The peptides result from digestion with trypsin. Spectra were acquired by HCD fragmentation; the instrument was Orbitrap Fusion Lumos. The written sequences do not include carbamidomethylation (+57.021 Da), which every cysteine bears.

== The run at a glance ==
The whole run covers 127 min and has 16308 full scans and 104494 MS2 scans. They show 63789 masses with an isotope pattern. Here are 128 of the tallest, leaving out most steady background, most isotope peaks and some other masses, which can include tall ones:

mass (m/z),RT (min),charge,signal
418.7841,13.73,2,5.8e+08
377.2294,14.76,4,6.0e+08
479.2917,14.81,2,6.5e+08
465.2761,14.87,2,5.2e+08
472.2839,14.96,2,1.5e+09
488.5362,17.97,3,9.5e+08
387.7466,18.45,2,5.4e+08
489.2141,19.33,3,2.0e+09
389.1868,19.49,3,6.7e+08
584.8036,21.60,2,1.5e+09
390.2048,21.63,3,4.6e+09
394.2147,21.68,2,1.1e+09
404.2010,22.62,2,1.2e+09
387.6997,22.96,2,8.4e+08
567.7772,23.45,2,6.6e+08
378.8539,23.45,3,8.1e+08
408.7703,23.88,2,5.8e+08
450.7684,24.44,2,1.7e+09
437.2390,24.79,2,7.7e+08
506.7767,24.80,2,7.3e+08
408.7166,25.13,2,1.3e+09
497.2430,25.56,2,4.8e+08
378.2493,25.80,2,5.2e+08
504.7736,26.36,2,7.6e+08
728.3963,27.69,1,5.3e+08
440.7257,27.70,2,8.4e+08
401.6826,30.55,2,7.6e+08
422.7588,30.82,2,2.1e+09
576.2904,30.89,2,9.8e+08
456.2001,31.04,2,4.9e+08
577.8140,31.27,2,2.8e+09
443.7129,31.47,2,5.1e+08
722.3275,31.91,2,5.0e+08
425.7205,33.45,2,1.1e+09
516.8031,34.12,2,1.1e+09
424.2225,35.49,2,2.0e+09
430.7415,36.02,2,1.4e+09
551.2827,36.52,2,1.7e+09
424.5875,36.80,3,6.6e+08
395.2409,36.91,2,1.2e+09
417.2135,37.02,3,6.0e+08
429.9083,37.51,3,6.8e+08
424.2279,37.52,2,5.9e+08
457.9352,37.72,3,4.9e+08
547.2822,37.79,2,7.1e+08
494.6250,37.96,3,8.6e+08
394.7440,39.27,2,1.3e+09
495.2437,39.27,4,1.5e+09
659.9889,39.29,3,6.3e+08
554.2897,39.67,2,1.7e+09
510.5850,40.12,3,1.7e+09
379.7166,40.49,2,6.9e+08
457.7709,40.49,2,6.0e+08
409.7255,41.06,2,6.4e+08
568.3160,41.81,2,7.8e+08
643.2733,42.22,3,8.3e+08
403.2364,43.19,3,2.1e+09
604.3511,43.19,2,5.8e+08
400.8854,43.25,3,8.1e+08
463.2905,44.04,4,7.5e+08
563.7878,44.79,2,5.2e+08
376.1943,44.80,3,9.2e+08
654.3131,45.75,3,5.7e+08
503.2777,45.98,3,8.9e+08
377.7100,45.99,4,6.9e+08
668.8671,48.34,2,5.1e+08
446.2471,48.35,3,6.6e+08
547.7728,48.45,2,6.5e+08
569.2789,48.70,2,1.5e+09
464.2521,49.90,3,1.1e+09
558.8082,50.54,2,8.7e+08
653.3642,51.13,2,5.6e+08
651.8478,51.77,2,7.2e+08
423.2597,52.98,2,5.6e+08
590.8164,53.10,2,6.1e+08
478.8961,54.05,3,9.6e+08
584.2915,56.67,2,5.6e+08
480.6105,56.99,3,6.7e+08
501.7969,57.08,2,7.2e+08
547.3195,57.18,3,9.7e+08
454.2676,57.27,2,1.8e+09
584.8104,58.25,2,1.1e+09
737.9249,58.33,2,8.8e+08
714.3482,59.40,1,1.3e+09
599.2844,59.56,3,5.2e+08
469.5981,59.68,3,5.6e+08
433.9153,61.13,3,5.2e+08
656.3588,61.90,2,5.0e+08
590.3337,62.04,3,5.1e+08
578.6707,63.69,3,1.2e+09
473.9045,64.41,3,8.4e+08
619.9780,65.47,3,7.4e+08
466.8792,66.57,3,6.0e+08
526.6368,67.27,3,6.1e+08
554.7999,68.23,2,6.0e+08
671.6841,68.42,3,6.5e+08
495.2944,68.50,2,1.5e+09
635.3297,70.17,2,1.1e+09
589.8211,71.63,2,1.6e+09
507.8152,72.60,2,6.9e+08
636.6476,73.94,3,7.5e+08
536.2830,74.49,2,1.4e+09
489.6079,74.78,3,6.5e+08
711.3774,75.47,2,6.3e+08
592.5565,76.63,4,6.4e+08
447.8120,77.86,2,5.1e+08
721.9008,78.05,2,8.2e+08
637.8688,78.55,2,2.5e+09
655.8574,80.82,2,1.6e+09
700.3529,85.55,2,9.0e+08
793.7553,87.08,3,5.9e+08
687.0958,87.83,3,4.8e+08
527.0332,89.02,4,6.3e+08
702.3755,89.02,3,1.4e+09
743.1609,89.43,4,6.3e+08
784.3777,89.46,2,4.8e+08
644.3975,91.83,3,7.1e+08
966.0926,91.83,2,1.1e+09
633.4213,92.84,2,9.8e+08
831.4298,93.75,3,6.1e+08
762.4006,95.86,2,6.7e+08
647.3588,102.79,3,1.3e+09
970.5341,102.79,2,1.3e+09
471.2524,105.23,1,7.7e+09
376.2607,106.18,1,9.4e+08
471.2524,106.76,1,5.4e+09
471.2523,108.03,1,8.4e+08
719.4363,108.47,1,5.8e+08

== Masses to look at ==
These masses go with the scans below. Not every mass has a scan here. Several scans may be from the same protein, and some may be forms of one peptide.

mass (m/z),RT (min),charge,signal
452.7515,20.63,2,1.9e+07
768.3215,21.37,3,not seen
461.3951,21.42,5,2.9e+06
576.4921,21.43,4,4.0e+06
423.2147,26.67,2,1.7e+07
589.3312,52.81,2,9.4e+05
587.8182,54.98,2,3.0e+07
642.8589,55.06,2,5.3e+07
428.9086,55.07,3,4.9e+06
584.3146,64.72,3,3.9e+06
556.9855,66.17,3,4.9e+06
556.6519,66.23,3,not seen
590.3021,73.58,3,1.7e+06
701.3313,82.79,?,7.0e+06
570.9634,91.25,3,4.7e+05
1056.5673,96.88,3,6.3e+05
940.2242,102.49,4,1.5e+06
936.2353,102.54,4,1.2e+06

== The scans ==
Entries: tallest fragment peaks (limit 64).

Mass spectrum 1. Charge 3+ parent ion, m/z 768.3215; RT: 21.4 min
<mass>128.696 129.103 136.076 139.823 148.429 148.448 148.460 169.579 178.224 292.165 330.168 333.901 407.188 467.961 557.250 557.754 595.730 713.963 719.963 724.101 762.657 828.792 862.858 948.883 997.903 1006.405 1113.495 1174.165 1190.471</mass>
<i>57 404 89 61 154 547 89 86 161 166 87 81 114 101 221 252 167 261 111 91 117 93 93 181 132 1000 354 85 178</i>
Proposed sequence: YKDGDQCEGHPCLNQGHCK [tentative, 60%]
Peak identities: 129.103 y1-H2O | 136.076 immonium Y | 292.165 b2 | 407.188 b3 | 557.250 y9 2+ | 557.754 y9 2+ iso1 | 595.730 b10 2+ | 713.963 y18 3+ | 862.858 y14 2+ | 948.883 y16 2+ | 1006.405 y17 2+ | 1113.495 y9 | 1190.471 b10

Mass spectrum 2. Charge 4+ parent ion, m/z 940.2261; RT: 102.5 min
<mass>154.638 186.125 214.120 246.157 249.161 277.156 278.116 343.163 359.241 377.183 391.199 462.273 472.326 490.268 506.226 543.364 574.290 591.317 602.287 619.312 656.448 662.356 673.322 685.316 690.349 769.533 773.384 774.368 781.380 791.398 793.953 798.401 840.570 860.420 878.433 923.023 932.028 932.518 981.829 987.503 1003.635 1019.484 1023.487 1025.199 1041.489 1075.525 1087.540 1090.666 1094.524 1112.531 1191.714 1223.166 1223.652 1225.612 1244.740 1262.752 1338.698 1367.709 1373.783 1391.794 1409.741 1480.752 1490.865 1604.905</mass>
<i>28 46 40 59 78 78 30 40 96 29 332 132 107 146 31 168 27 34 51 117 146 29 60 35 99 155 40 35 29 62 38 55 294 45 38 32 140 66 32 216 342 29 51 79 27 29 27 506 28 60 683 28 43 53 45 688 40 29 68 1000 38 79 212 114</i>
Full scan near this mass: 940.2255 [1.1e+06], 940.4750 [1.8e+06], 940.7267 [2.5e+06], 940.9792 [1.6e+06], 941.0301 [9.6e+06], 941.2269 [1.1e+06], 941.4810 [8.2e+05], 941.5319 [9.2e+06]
Proposed sequence: no peptide assigned

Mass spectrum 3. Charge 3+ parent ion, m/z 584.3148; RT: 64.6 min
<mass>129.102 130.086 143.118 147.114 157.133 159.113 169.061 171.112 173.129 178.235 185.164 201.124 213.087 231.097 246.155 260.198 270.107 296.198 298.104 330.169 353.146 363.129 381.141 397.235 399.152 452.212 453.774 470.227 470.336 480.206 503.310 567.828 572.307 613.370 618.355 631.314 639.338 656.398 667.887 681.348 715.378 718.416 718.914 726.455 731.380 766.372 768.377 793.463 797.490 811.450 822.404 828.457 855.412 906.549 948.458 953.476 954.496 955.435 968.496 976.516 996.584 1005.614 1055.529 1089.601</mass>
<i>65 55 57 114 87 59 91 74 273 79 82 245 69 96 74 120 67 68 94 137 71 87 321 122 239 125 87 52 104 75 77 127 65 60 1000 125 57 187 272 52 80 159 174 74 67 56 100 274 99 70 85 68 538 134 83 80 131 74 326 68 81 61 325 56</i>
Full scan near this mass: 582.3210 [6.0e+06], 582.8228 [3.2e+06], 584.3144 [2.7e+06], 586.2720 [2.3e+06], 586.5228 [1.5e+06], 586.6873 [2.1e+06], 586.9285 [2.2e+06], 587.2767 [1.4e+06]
Proposed sequence: EGETVTEVIHGEPIIK [confident, 99%]
Peak identities: 129.102 y1-H2O | 130.086 y1-NH3 | 147.114 y1 | 169.061 b2-H2O | 260.198 y2 | 298.104 b3-H2O | 330.169 ETV internal | 397.235 y7 2+ | 399.152 b4-H2O | 453.774 y8 2+ | 470.336 y4 | 503.310 y9 2+ | 567.828 y10 2+ | 618.355 y11 2+ | 656.398 y6 | 667.887 y12 2+ | 718.416 y13 2+ | 718.914 y13 2+ iso1 | 793.463 y7 | 811.450 y15 2+ | 906.549 y8 | 1005.614 y9
Looks chimeric with: AVAQALEVIPR [z=2] - 171.112 b2 | 613.370 y5 | 726.455 y6 | 797.490 y7 | 996.584 y9

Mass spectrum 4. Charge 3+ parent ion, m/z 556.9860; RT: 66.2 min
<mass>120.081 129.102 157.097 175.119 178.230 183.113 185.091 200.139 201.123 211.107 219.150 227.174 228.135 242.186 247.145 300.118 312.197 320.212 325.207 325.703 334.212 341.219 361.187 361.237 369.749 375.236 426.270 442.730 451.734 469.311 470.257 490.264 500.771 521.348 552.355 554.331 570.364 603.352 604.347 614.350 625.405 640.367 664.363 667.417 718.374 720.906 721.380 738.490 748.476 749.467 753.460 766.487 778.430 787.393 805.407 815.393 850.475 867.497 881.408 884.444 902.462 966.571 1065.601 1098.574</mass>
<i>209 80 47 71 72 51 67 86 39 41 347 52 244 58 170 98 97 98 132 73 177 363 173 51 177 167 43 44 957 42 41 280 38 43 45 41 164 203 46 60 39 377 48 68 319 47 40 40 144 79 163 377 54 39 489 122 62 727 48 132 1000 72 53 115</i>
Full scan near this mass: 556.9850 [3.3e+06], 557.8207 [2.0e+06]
Proposed sequence: LNLKTPVPSDIDISR selected as M+1 [confident, 99%]
Peak identities: 157.097 PS-CO internal | 175.119 y1 | 183.113 IS-H2O internal | 185.091 PS internal | 200.139 a2 | 201.123 IS internal | 211.107 b2-NH3 | 228.135 b2 | 242.186 LK internal | 300.118 PSD internal | 325.207 b6-H2O 2+ | 325.703 b6-NH3 2+ | 334.212 b6 2+ | 341.219 b3 | 375.236 y3 | 426.270 KTPV internal | 442.730 y8-H2O 2+ | 451.734 y8 2+ | 469.311 b4 | 490.264 y4 | 552.355 b5-H2O | 570.364 b5 | 603.352 y5 | 664.363 y12 2+ | 667.417 b6 | 718.374 y6 | 720.906 y13 2+ | 738.490 a7 | 748.476 b7-H2O | 749.467 b7-NH3 | 766.487 b7 | 787.393 y7-H2O | 805.407 y7 | 884.444 y8-H2O | 902.462 y8 | 1065.601 b10 | 1098.574 y10

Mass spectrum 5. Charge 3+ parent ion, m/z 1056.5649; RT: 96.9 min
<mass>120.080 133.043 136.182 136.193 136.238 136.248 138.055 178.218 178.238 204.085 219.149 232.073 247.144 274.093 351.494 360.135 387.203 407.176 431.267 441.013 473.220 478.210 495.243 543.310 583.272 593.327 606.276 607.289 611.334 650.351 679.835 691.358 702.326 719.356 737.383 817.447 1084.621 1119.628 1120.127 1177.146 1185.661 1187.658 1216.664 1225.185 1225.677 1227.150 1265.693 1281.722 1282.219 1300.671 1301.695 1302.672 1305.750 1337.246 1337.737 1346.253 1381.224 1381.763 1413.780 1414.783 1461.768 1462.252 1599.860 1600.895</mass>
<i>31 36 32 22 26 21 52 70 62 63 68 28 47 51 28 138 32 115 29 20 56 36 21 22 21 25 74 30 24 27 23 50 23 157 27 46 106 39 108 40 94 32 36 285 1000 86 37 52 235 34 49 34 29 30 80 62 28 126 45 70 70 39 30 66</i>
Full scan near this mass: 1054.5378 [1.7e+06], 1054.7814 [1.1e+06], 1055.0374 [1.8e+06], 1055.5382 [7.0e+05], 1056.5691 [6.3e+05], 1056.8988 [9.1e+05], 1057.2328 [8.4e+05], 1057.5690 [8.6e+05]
Proposed sequence: FVCAQLPNPVLESISVIDTPGILSGEKQR [fairly confident, 90%]
Peak identities: 120.080 immonium F | 133.043 immonium C(cam) | 219.149 a2 | 247.144 b2 | 360.135 CAQ internal | 407.176 b3 | 431.267 y3 | 473.220 CAQL internal | 478.210 b4 | 593.327 y11 2+ | 606.276 b5 | 650.351 PNPVLE internal | 691.358 a6 | 702.326 b6-NH3 | 719.356 b6 | 817.447 y7 | 1084.621 y10 | 1119.628 y21 2+ | 1185.661 y11 | 1216.664 y23-NH3 2+ | 1225.185 y23 2+ | 1281.722 y24 2+ | 1300.671 y12 | 1337.246 y25-NH3 2+ | 1337.737 y25-NH3 2+ iso1 | 1413.780 y13 | 1414.783 y13 iso1 | 1599.860 y15

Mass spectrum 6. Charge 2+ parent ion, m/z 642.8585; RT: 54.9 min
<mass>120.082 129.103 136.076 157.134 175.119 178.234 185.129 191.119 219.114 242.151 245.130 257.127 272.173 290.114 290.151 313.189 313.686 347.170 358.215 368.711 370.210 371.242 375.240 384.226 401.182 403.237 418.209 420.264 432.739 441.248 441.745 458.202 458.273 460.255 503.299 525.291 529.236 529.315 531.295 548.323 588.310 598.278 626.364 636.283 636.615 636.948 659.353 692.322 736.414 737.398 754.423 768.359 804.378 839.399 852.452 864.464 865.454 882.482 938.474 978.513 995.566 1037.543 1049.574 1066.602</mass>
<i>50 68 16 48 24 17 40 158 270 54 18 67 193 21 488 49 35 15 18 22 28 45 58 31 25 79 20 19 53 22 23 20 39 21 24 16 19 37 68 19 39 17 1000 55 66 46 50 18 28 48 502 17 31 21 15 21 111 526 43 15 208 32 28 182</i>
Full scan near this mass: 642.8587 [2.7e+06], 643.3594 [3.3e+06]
Proposed sequence: AFALQQPASVPR [confident, 99%]
Peak identities: 120.082 immonium F | 157.134 AL-CO internal | 175.119 y1 | 185.129 AL internal | 191.119 a2 | 219.114 b2 | 242.151 LQ internal | 257.127 QQ internal | 272.173 y2 | 290.151 b3 | 313.189 ALQ internal | 313.686 y6 2+ | 368.711 y7-H2O 2+ | 370.210 LQQ internal | 371.242 y3 | 375.240 a4 | 403.237 b4 | 432.739 y8-H2O 2+ | 441.248 y4-NH3 | 441.745 y8 2+ | 458.273 y4 | 460.255 FALQ internal | 503.299 a5 | 525.291 y10-NH3 2+ | 529.315 y5 | 531.295 b5 | 626.364 y6 | 659.353 b6 | 736.414 y7-H2O | 737.398 y7-NH3 | 754.423 y7 | 864.464 y8-H2O | 865.454 y8-NH3 | 882.482 y8 | 995.566 y9 | 1049.574 y10-NH3 | 1066.602 y10

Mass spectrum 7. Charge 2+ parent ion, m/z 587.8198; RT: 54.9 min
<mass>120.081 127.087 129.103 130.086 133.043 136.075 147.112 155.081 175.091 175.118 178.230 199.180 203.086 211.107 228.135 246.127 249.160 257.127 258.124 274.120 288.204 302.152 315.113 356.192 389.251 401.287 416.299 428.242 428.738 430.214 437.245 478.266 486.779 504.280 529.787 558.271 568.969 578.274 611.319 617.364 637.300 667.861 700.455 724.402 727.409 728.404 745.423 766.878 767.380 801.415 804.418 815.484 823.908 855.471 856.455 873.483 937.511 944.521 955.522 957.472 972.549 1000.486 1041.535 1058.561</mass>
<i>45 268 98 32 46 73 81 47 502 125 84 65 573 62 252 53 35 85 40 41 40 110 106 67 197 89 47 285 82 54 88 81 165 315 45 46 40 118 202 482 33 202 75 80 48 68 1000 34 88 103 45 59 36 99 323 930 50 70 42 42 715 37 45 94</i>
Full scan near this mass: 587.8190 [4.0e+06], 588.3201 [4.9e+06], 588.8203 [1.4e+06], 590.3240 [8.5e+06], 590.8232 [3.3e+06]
Proposed sequence: AMVQQLDTLR [confident, 99%]
Peak identities: 175.091 a2 | 175.118 y1 | 203.086 b2 | 228.135 VQ internal | 257.127 QQ internal | 288.204 y2 | 302.152 b3 | 356.192 VQQ internal | 389.251 y3 | 428.242 y7-H2O 2+ | 430.214 b4 | 437.245 y7 2+ | 478.266 y8-NH3 2+ | 486.779 y8 2+ | 504.280 y4 | 558.271 b5 | 617.364 y5 | 727.409 y6-H2O | 745.423 y6 | 855.471 y7-H2O | 856.455 y7-NH3 | 873.483 y7 | 955.522 y8-NH3 | 972.549 y8

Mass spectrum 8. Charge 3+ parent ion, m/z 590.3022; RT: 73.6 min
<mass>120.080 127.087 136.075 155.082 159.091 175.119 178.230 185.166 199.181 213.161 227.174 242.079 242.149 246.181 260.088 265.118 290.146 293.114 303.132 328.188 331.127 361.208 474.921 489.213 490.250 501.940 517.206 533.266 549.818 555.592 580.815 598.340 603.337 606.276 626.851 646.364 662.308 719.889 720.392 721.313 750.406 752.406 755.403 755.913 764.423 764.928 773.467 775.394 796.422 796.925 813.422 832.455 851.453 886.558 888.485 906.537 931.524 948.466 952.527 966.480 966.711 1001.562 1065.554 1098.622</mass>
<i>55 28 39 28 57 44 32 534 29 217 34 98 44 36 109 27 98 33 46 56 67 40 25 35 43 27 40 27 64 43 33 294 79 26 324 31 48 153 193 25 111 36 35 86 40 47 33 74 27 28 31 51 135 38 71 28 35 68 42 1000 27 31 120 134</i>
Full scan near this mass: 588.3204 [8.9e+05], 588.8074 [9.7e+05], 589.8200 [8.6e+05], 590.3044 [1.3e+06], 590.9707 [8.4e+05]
Proposed sequence: GSDAWGPPLLLEKDDR [confident, 99%]
Peak identities: 159.091 immonium W | 175.119 y1 | 242.079 b3-H2O | 260.088 b3 | 290.146 y2 | 303.132 a4 | 331.127 b4 | 489.213 a5 | 517.206 b5 | 533.266 y4 | 549.818 y9 2+ | 598.340 y10 2+ | 626.851 y11 2+ | 662.308 y5 | 719.889 y12 2+ | 720.392 y12 2+ iso1 | 755.403 y13 2+ | 775.394 y6 | 888.485 y7 | 1001.562 y8 | 1098.622 y9
Looks chimeric with: LVDTFLEDVK [z=2] - 213.161 b2 | 246.181 y2 | 328.188 b3 | 361.208 y3 | 490.250 y4 | 603.337 y5 | 750.406 y6 | 851.453 y7 | 966.480 y8 | 1065.554 y9

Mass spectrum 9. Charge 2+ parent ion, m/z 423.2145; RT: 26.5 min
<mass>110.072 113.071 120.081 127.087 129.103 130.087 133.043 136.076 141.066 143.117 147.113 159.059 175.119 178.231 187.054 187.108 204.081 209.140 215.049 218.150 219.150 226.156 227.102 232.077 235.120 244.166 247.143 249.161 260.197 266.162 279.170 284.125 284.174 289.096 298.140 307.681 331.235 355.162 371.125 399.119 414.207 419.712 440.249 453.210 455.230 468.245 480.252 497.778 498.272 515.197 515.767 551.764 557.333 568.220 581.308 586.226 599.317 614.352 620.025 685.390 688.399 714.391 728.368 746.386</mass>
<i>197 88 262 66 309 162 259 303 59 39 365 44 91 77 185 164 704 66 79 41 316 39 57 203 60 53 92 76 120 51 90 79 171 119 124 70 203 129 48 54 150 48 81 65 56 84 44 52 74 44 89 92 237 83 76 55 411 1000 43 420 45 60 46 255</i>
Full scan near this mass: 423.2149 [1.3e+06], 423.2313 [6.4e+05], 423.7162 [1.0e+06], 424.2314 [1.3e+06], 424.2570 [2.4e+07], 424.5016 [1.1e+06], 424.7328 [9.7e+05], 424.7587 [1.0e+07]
Proposed sequence: CAGPEALK [confident, 99%]
Peak identities: 129.103 y1-H2O | 130.087 y1-NH3 | 133.043 a1 | 147.113 y1 | 204.081 a2 | 227.102 PE internal | 232.077 b2 | 260.197 y2 | 279.170 y5 2+ | 284.125 GPE internal | 289.096 b3 | 298.140 PEA internal | 307.681 y6 2+ | 331.235 y3 | 355.162 AGPE internal | 414.207 prec-H2O 2+ | 515.197 b5 | 557.333 y5 | 568.220 b6-H2O | 586.226 b6 | 614.352 y6 | 685.390 y7

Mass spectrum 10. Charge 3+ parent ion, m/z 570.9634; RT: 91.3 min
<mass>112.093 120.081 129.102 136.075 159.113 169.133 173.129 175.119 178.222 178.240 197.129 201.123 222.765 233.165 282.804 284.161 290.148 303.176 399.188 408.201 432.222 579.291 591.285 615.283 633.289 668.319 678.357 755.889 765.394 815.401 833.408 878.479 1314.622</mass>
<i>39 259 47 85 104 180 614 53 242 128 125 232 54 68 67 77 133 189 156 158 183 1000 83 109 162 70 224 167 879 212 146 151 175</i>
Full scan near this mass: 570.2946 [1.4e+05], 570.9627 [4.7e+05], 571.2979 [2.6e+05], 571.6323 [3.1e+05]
Proposed sequence: SLPVSDSFLSVFEQR [confident, 99%]
Peak identities: 120.081 immonium F | 169.133 PV-CO internal | 173.129 a2 | 175.119 y1 | 197.129 PV internal | 201.123 b2 | 284.161 PVS internal | 290.148 y4 2+ | 303.176 y2 | 399.188 PVSD internal | 432.222 y3 | 579.291 y4 | 633.289 PVSDSF internal | 668.319 b7-H2O | 678.357 y5 | 755.889 y13 2+ | 765.394 y6 | 815.401 b8-H2O | 833.408 b8 | 878.479 y7 | 1314.622 y11

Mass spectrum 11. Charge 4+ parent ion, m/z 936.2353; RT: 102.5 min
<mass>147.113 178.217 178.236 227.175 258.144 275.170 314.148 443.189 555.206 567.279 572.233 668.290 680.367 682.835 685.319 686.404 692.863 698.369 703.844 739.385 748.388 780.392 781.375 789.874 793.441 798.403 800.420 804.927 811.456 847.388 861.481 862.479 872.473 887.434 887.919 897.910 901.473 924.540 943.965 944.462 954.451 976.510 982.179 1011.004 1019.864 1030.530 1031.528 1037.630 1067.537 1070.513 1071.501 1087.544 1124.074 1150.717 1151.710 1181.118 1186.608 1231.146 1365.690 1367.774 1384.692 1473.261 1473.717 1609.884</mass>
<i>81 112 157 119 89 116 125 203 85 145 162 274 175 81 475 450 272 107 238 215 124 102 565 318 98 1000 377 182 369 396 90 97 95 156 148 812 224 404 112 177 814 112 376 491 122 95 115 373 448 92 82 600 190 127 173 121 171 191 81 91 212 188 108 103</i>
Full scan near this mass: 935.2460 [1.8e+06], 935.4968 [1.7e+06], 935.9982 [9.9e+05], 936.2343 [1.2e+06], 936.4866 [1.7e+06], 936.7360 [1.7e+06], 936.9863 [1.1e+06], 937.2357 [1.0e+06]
Proposed sequence: ANQEELLPEGSITLIILLTDGDPTVGETNPSNIQK + a sodium ion in place of a proton (+21.982 Da) (site open) [fairly confident, 90%]
Peak identities: 147.113 y1 | 227.175 LL internal | 258.144 y2-NH3 | 275.170 y2 | 314.148 b3 | 443.189 b4 | 555.206 b5-NH3 | 572.233 b5 | 668.290 b6-NH3 | 685.319 b6 | 692.863 y13 2+ | 780.392 b7-H2O | 781.375 b7-NH3 | 789.874 y15 2+ | 798.403 b7 | 800.420 y7 | 847.388 y16 2+ | 897.910 y17 2+ | 901.473 y8 | 954.451 y18 2+ | 1011.004 y19 2+ | 1030.530 y9 | 1031.528 y9 iso1 | 1067.537 y20 2+ | 1070.513 y10-NH3 | 1087.544 y10 | 1124.074 y21 2+ | 1186.608 y11 | 1231.146 y23 2+ | 1384.692 y13

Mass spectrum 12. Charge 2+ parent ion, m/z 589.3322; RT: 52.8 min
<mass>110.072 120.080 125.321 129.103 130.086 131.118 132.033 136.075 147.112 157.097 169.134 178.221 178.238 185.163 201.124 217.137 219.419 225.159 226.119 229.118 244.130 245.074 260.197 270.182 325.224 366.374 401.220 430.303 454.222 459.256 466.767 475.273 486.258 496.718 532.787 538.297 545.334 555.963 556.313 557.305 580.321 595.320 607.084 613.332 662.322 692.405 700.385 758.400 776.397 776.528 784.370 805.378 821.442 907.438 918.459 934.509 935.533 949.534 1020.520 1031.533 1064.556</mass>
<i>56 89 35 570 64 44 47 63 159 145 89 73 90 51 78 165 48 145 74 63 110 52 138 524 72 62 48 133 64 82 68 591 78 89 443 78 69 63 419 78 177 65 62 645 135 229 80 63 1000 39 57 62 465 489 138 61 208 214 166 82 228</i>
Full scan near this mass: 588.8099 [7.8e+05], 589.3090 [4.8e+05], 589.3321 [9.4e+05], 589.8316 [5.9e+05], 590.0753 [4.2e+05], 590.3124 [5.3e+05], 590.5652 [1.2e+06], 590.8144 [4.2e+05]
Proposed sequence: IDKEFDAVLK [fairly confident, 90%]
Peak identities: 120.080 immonium F | 129.103 y1-H2O | 130.086 y1-NH3 | 147.112 y1 | 201.124 a2 | 229.118 b2 | 260.197 y2 | 430.303 y4 | 466.767 y8-NH3 2+ | 475.273 y8 2+ | 486.258 b4 | 532.787 y9 2+ | 545.334 y5 | 580.321 prec-H2O 2+ | 692.405 y6 | 821.442 y7 | 918.459 b8 | 949.534 y8 | 1031.533 b9 | 1064.556 y9

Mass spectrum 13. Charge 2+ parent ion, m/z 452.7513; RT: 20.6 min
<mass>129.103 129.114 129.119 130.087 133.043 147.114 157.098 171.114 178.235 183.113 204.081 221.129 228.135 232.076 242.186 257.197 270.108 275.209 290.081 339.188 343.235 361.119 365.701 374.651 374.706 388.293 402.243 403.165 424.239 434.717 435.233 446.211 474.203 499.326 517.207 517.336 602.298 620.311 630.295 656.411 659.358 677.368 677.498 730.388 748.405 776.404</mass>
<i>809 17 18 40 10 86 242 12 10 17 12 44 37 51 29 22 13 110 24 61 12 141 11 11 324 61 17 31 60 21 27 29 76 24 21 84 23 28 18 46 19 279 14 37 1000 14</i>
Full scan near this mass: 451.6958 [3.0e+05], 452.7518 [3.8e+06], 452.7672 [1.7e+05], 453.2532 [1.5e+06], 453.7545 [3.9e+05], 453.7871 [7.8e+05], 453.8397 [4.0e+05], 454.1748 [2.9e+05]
Proposed sequence: GVACEIKK [confident, 99%]
Peak identities: 129.103 a2 | 130.087 y1-NH3 | 133.043 immonium C(cam) | 147.114 y1 | 157.098 b2 | 171.114 VA internal | 204.081 AC-CO internal | 228.135 b3 | 232.076 AC internal | 242.186 IK internal | 257.197 y2-H2O | 275.209 y2 | 290.081 CE internal | 339.188 y5 2+ | 361.119 ACE internal | 365.701 y6-H2O 2+ | 374.706 y6 2+ | 388.293 y3 | 403.165 CEI internal | 424.239 y7 2+ | 474.203 ACEI internal | 499.326 y4-H2O | 517.207 b5 | 517.336 y4 | 602.298 a6 | 630.295 b6 | 659.358 y5-H2O | 677.368 y5 | 730.388 y6-H2O | 748.405 y6

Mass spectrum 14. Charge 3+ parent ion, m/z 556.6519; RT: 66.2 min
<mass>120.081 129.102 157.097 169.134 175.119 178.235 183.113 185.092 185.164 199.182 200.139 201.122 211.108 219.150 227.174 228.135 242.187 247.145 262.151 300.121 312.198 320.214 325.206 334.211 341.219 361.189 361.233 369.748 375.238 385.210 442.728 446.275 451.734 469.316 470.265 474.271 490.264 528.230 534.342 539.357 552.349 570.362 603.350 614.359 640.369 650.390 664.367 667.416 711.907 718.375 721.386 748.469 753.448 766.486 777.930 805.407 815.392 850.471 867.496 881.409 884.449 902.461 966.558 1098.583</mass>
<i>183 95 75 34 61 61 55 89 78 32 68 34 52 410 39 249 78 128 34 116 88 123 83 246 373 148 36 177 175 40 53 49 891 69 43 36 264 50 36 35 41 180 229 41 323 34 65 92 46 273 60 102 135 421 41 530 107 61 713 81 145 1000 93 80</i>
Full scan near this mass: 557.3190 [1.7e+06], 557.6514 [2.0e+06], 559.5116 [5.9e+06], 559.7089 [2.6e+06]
Proposed sequence: LNLKTPVPSDIDISR [confident, 99%]
Peak identities: 157.097 PS-CO internal | 175.119 y1 | 183.113 IS-H2O internal | 185.092 PS internal | 200.139 a2 | 201.122 IS internal | 211.108 b2-NH3 | 228.135 b2 | 242.187 LK internal | 262.151 y2 | 300.121 PSD internal | 325.206 b6-H2O 2+ | 334.211 b6 2+ | 341.219 b3 | 375.238 y3 | 442.728 y8-H2O 2+ | 451.734 y8 2+ | 469.316 b4 | 490.264 y4 | 528.230 PSDID internal | 552.349 b5-H2O | 570.362 b5 | 603.350 y5 | 650.390 b6-NH3 | 664.367 y12 2+ | 667.416 b6 | 711.907 y13-H2O 2+ | 718.375 y6 | 748.469 b7-H2O | 766.486 b7 | 777.930 y14 2+ | 805.407 y7 | 884.449 y8-H2O | 902.461 y8 | 1098.583 y10
Looks chimeric with: FVNLGIEPPK [z=2] - 247.145 b2 | 361.189 b3 | 470.265 y4 | 474.271 b4 | 640.369 y6 | 753.448 y7 | 867.496 y8 | 966.558 y9

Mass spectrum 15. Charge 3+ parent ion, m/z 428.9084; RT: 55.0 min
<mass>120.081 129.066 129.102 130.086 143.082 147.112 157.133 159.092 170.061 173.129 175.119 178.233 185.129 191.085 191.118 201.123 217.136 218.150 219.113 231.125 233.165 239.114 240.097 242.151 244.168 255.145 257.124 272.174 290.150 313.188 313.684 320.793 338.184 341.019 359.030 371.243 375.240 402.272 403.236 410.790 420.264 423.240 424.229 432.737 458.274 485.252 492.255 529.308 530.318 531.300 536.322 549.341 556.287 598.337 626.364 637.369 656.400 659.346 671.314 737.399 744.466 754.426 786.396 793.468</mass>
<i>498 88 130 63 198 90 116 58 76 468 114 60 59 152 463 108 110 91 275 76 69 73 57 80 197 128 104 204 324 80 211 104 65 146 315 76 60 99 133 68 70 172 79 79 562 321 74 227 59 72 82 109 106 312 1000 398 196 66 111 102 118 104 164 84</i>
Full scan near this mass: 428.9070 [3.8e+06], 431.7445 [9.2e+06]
Same neutral mass as scan 6, in a different charge state and at about the same time. Shared peaks include scan 6's y1, y2, y3, y4, y5, y6, y6 2+ and y7.
Proposed sequence: AFALQQPASVPR [confident, 99%]
Peak identities: 120.081 immonium F | 157.133 AL-CO internal | 175.119 y1 | 185.129 AL internal | 191.118 a2 | 219.113 b2 | 242.151 LQ internal | 255.145 y2-NH3 | 257.124 QQ internal | 272.174 y2 | 290.150 b3 | 313.188 ALQ internal | 313.684 y6 2+ | 371.243 y3 | 375.240 a4 | 403.236 b4 | 432.737 y8-H2O 2+ | 458.274 y4 | 529.308 y5 | 531.300 b5 | 598.337 y11-H2O 2+ | 626.364 y6 | 659.346 b6 | 737.399 y7-NH3 | 754.426 y7

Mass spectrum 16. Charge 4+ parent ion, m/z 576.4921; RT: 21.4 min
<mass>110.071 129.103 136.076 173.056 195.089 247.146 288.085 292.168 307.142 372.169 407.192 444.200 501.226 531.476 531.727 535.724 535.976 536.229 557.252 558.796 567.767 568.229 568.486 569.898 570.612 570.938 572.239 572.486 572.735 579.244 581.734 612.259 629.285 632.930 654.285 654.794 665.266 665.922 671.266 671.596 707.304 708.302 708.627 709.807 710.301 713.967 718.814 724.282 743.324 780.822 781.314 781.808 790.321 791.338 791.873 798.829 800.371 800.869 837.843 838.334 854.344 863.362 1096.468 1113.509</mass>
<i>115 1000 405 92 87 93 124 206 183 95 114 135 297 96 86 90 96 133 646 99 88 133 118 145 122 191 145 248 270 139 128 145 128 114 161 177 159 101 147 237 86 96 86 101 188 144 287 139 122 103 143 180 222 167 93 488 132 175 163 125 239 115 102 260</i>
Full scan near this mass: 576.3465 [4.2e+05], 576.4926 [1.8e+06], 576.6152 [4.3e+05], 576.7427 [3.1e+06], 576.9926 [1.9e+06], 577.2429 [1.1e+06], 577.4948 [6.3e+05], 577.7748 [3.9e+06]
Proposed sequence: YKDGDQCEGHPCLNQGHCK [confident, 99%]
Peak identities: 110.071 immonium H | 129.103 y1-H2O | 136.076 immonium Y | 173.056 DG internal | 195.089 GH internal | 288.085 DGD internal | 292.168 b2 | 307.142 y2 | 372.169 y6 2+ | 407.192 b3 | 444.200 y3 | 501.226 y4 | 535.724 y18 4+ | 535.976 y18 4+ iso1 | 536.229 y18 4+ iso2 | 557.252 y9 2+ | 572.239 prec-NH3 4+ | 572.486 prec-NH3 4+ iso1 | 572.735 prec-NH3 4+ iso2 | 579.244 b5 | 612.259 y5-NH3 | 629.285 y5 | 632.930 y16 3+ | 654.285 y11 2+ | 671.266 y17 3+ | 671.596 y17 3+ iso1 | 707.304 b6 | 709.807 y12-H2O 2+ | 710.301 y12-NH3 2+ | 713.967 y18 3+ | 718.814 y12 2+ | 724.282 b12 2+ | 743.324 y6 | 780.822 b13 2+ | 790.321 y13-NH3 2+ | 798.829 y13 2+ | 837.843 b14 2+ | 854.344 y14-NH3 2+ | 1096.468 y9-NH3 | 1113.509 y9

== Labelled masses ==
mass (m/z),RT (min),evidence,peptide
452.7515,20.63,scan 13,GVACEIKK
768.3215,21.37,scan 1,YKDGDQCEGHPCLNQGHCK (uncertain)
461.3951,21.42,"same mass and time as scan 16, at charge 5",YKDGDQCEGHPCLNQGHCK
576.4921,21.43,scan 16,YKDGDQCEGHPCLNQGHCK
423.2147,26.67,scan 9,CAGPEALK
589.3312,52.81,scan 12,IDKEFDAVLK
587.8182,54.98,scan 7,AMVQQLDTLR
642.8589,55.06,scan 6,AFALQQPASVPR
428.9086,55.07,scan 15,AFALQQPASVPR
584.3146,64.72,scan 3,EGETVTEVIHGEPIIK
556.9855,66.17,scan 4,LNLKTPVPSDIDISR selected as M+1
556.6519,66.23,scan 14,LNLKTPVPSDIDISR
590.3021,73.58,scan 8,GSDAWGPPLLLEKDDR
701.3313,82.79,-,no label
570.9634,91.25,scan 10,SLPVSDSFLSVFEQR
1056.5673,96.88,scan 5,FVCAQLPNPVLESISVIDTPGILSGEKQR
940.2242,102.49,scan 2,no label
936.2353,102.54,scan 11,"ANQEELLPEGSITLIILLTDGDPTVGETNPSNIQK plus a sodium ion in place of a proton (+21.982 Da), site not determined"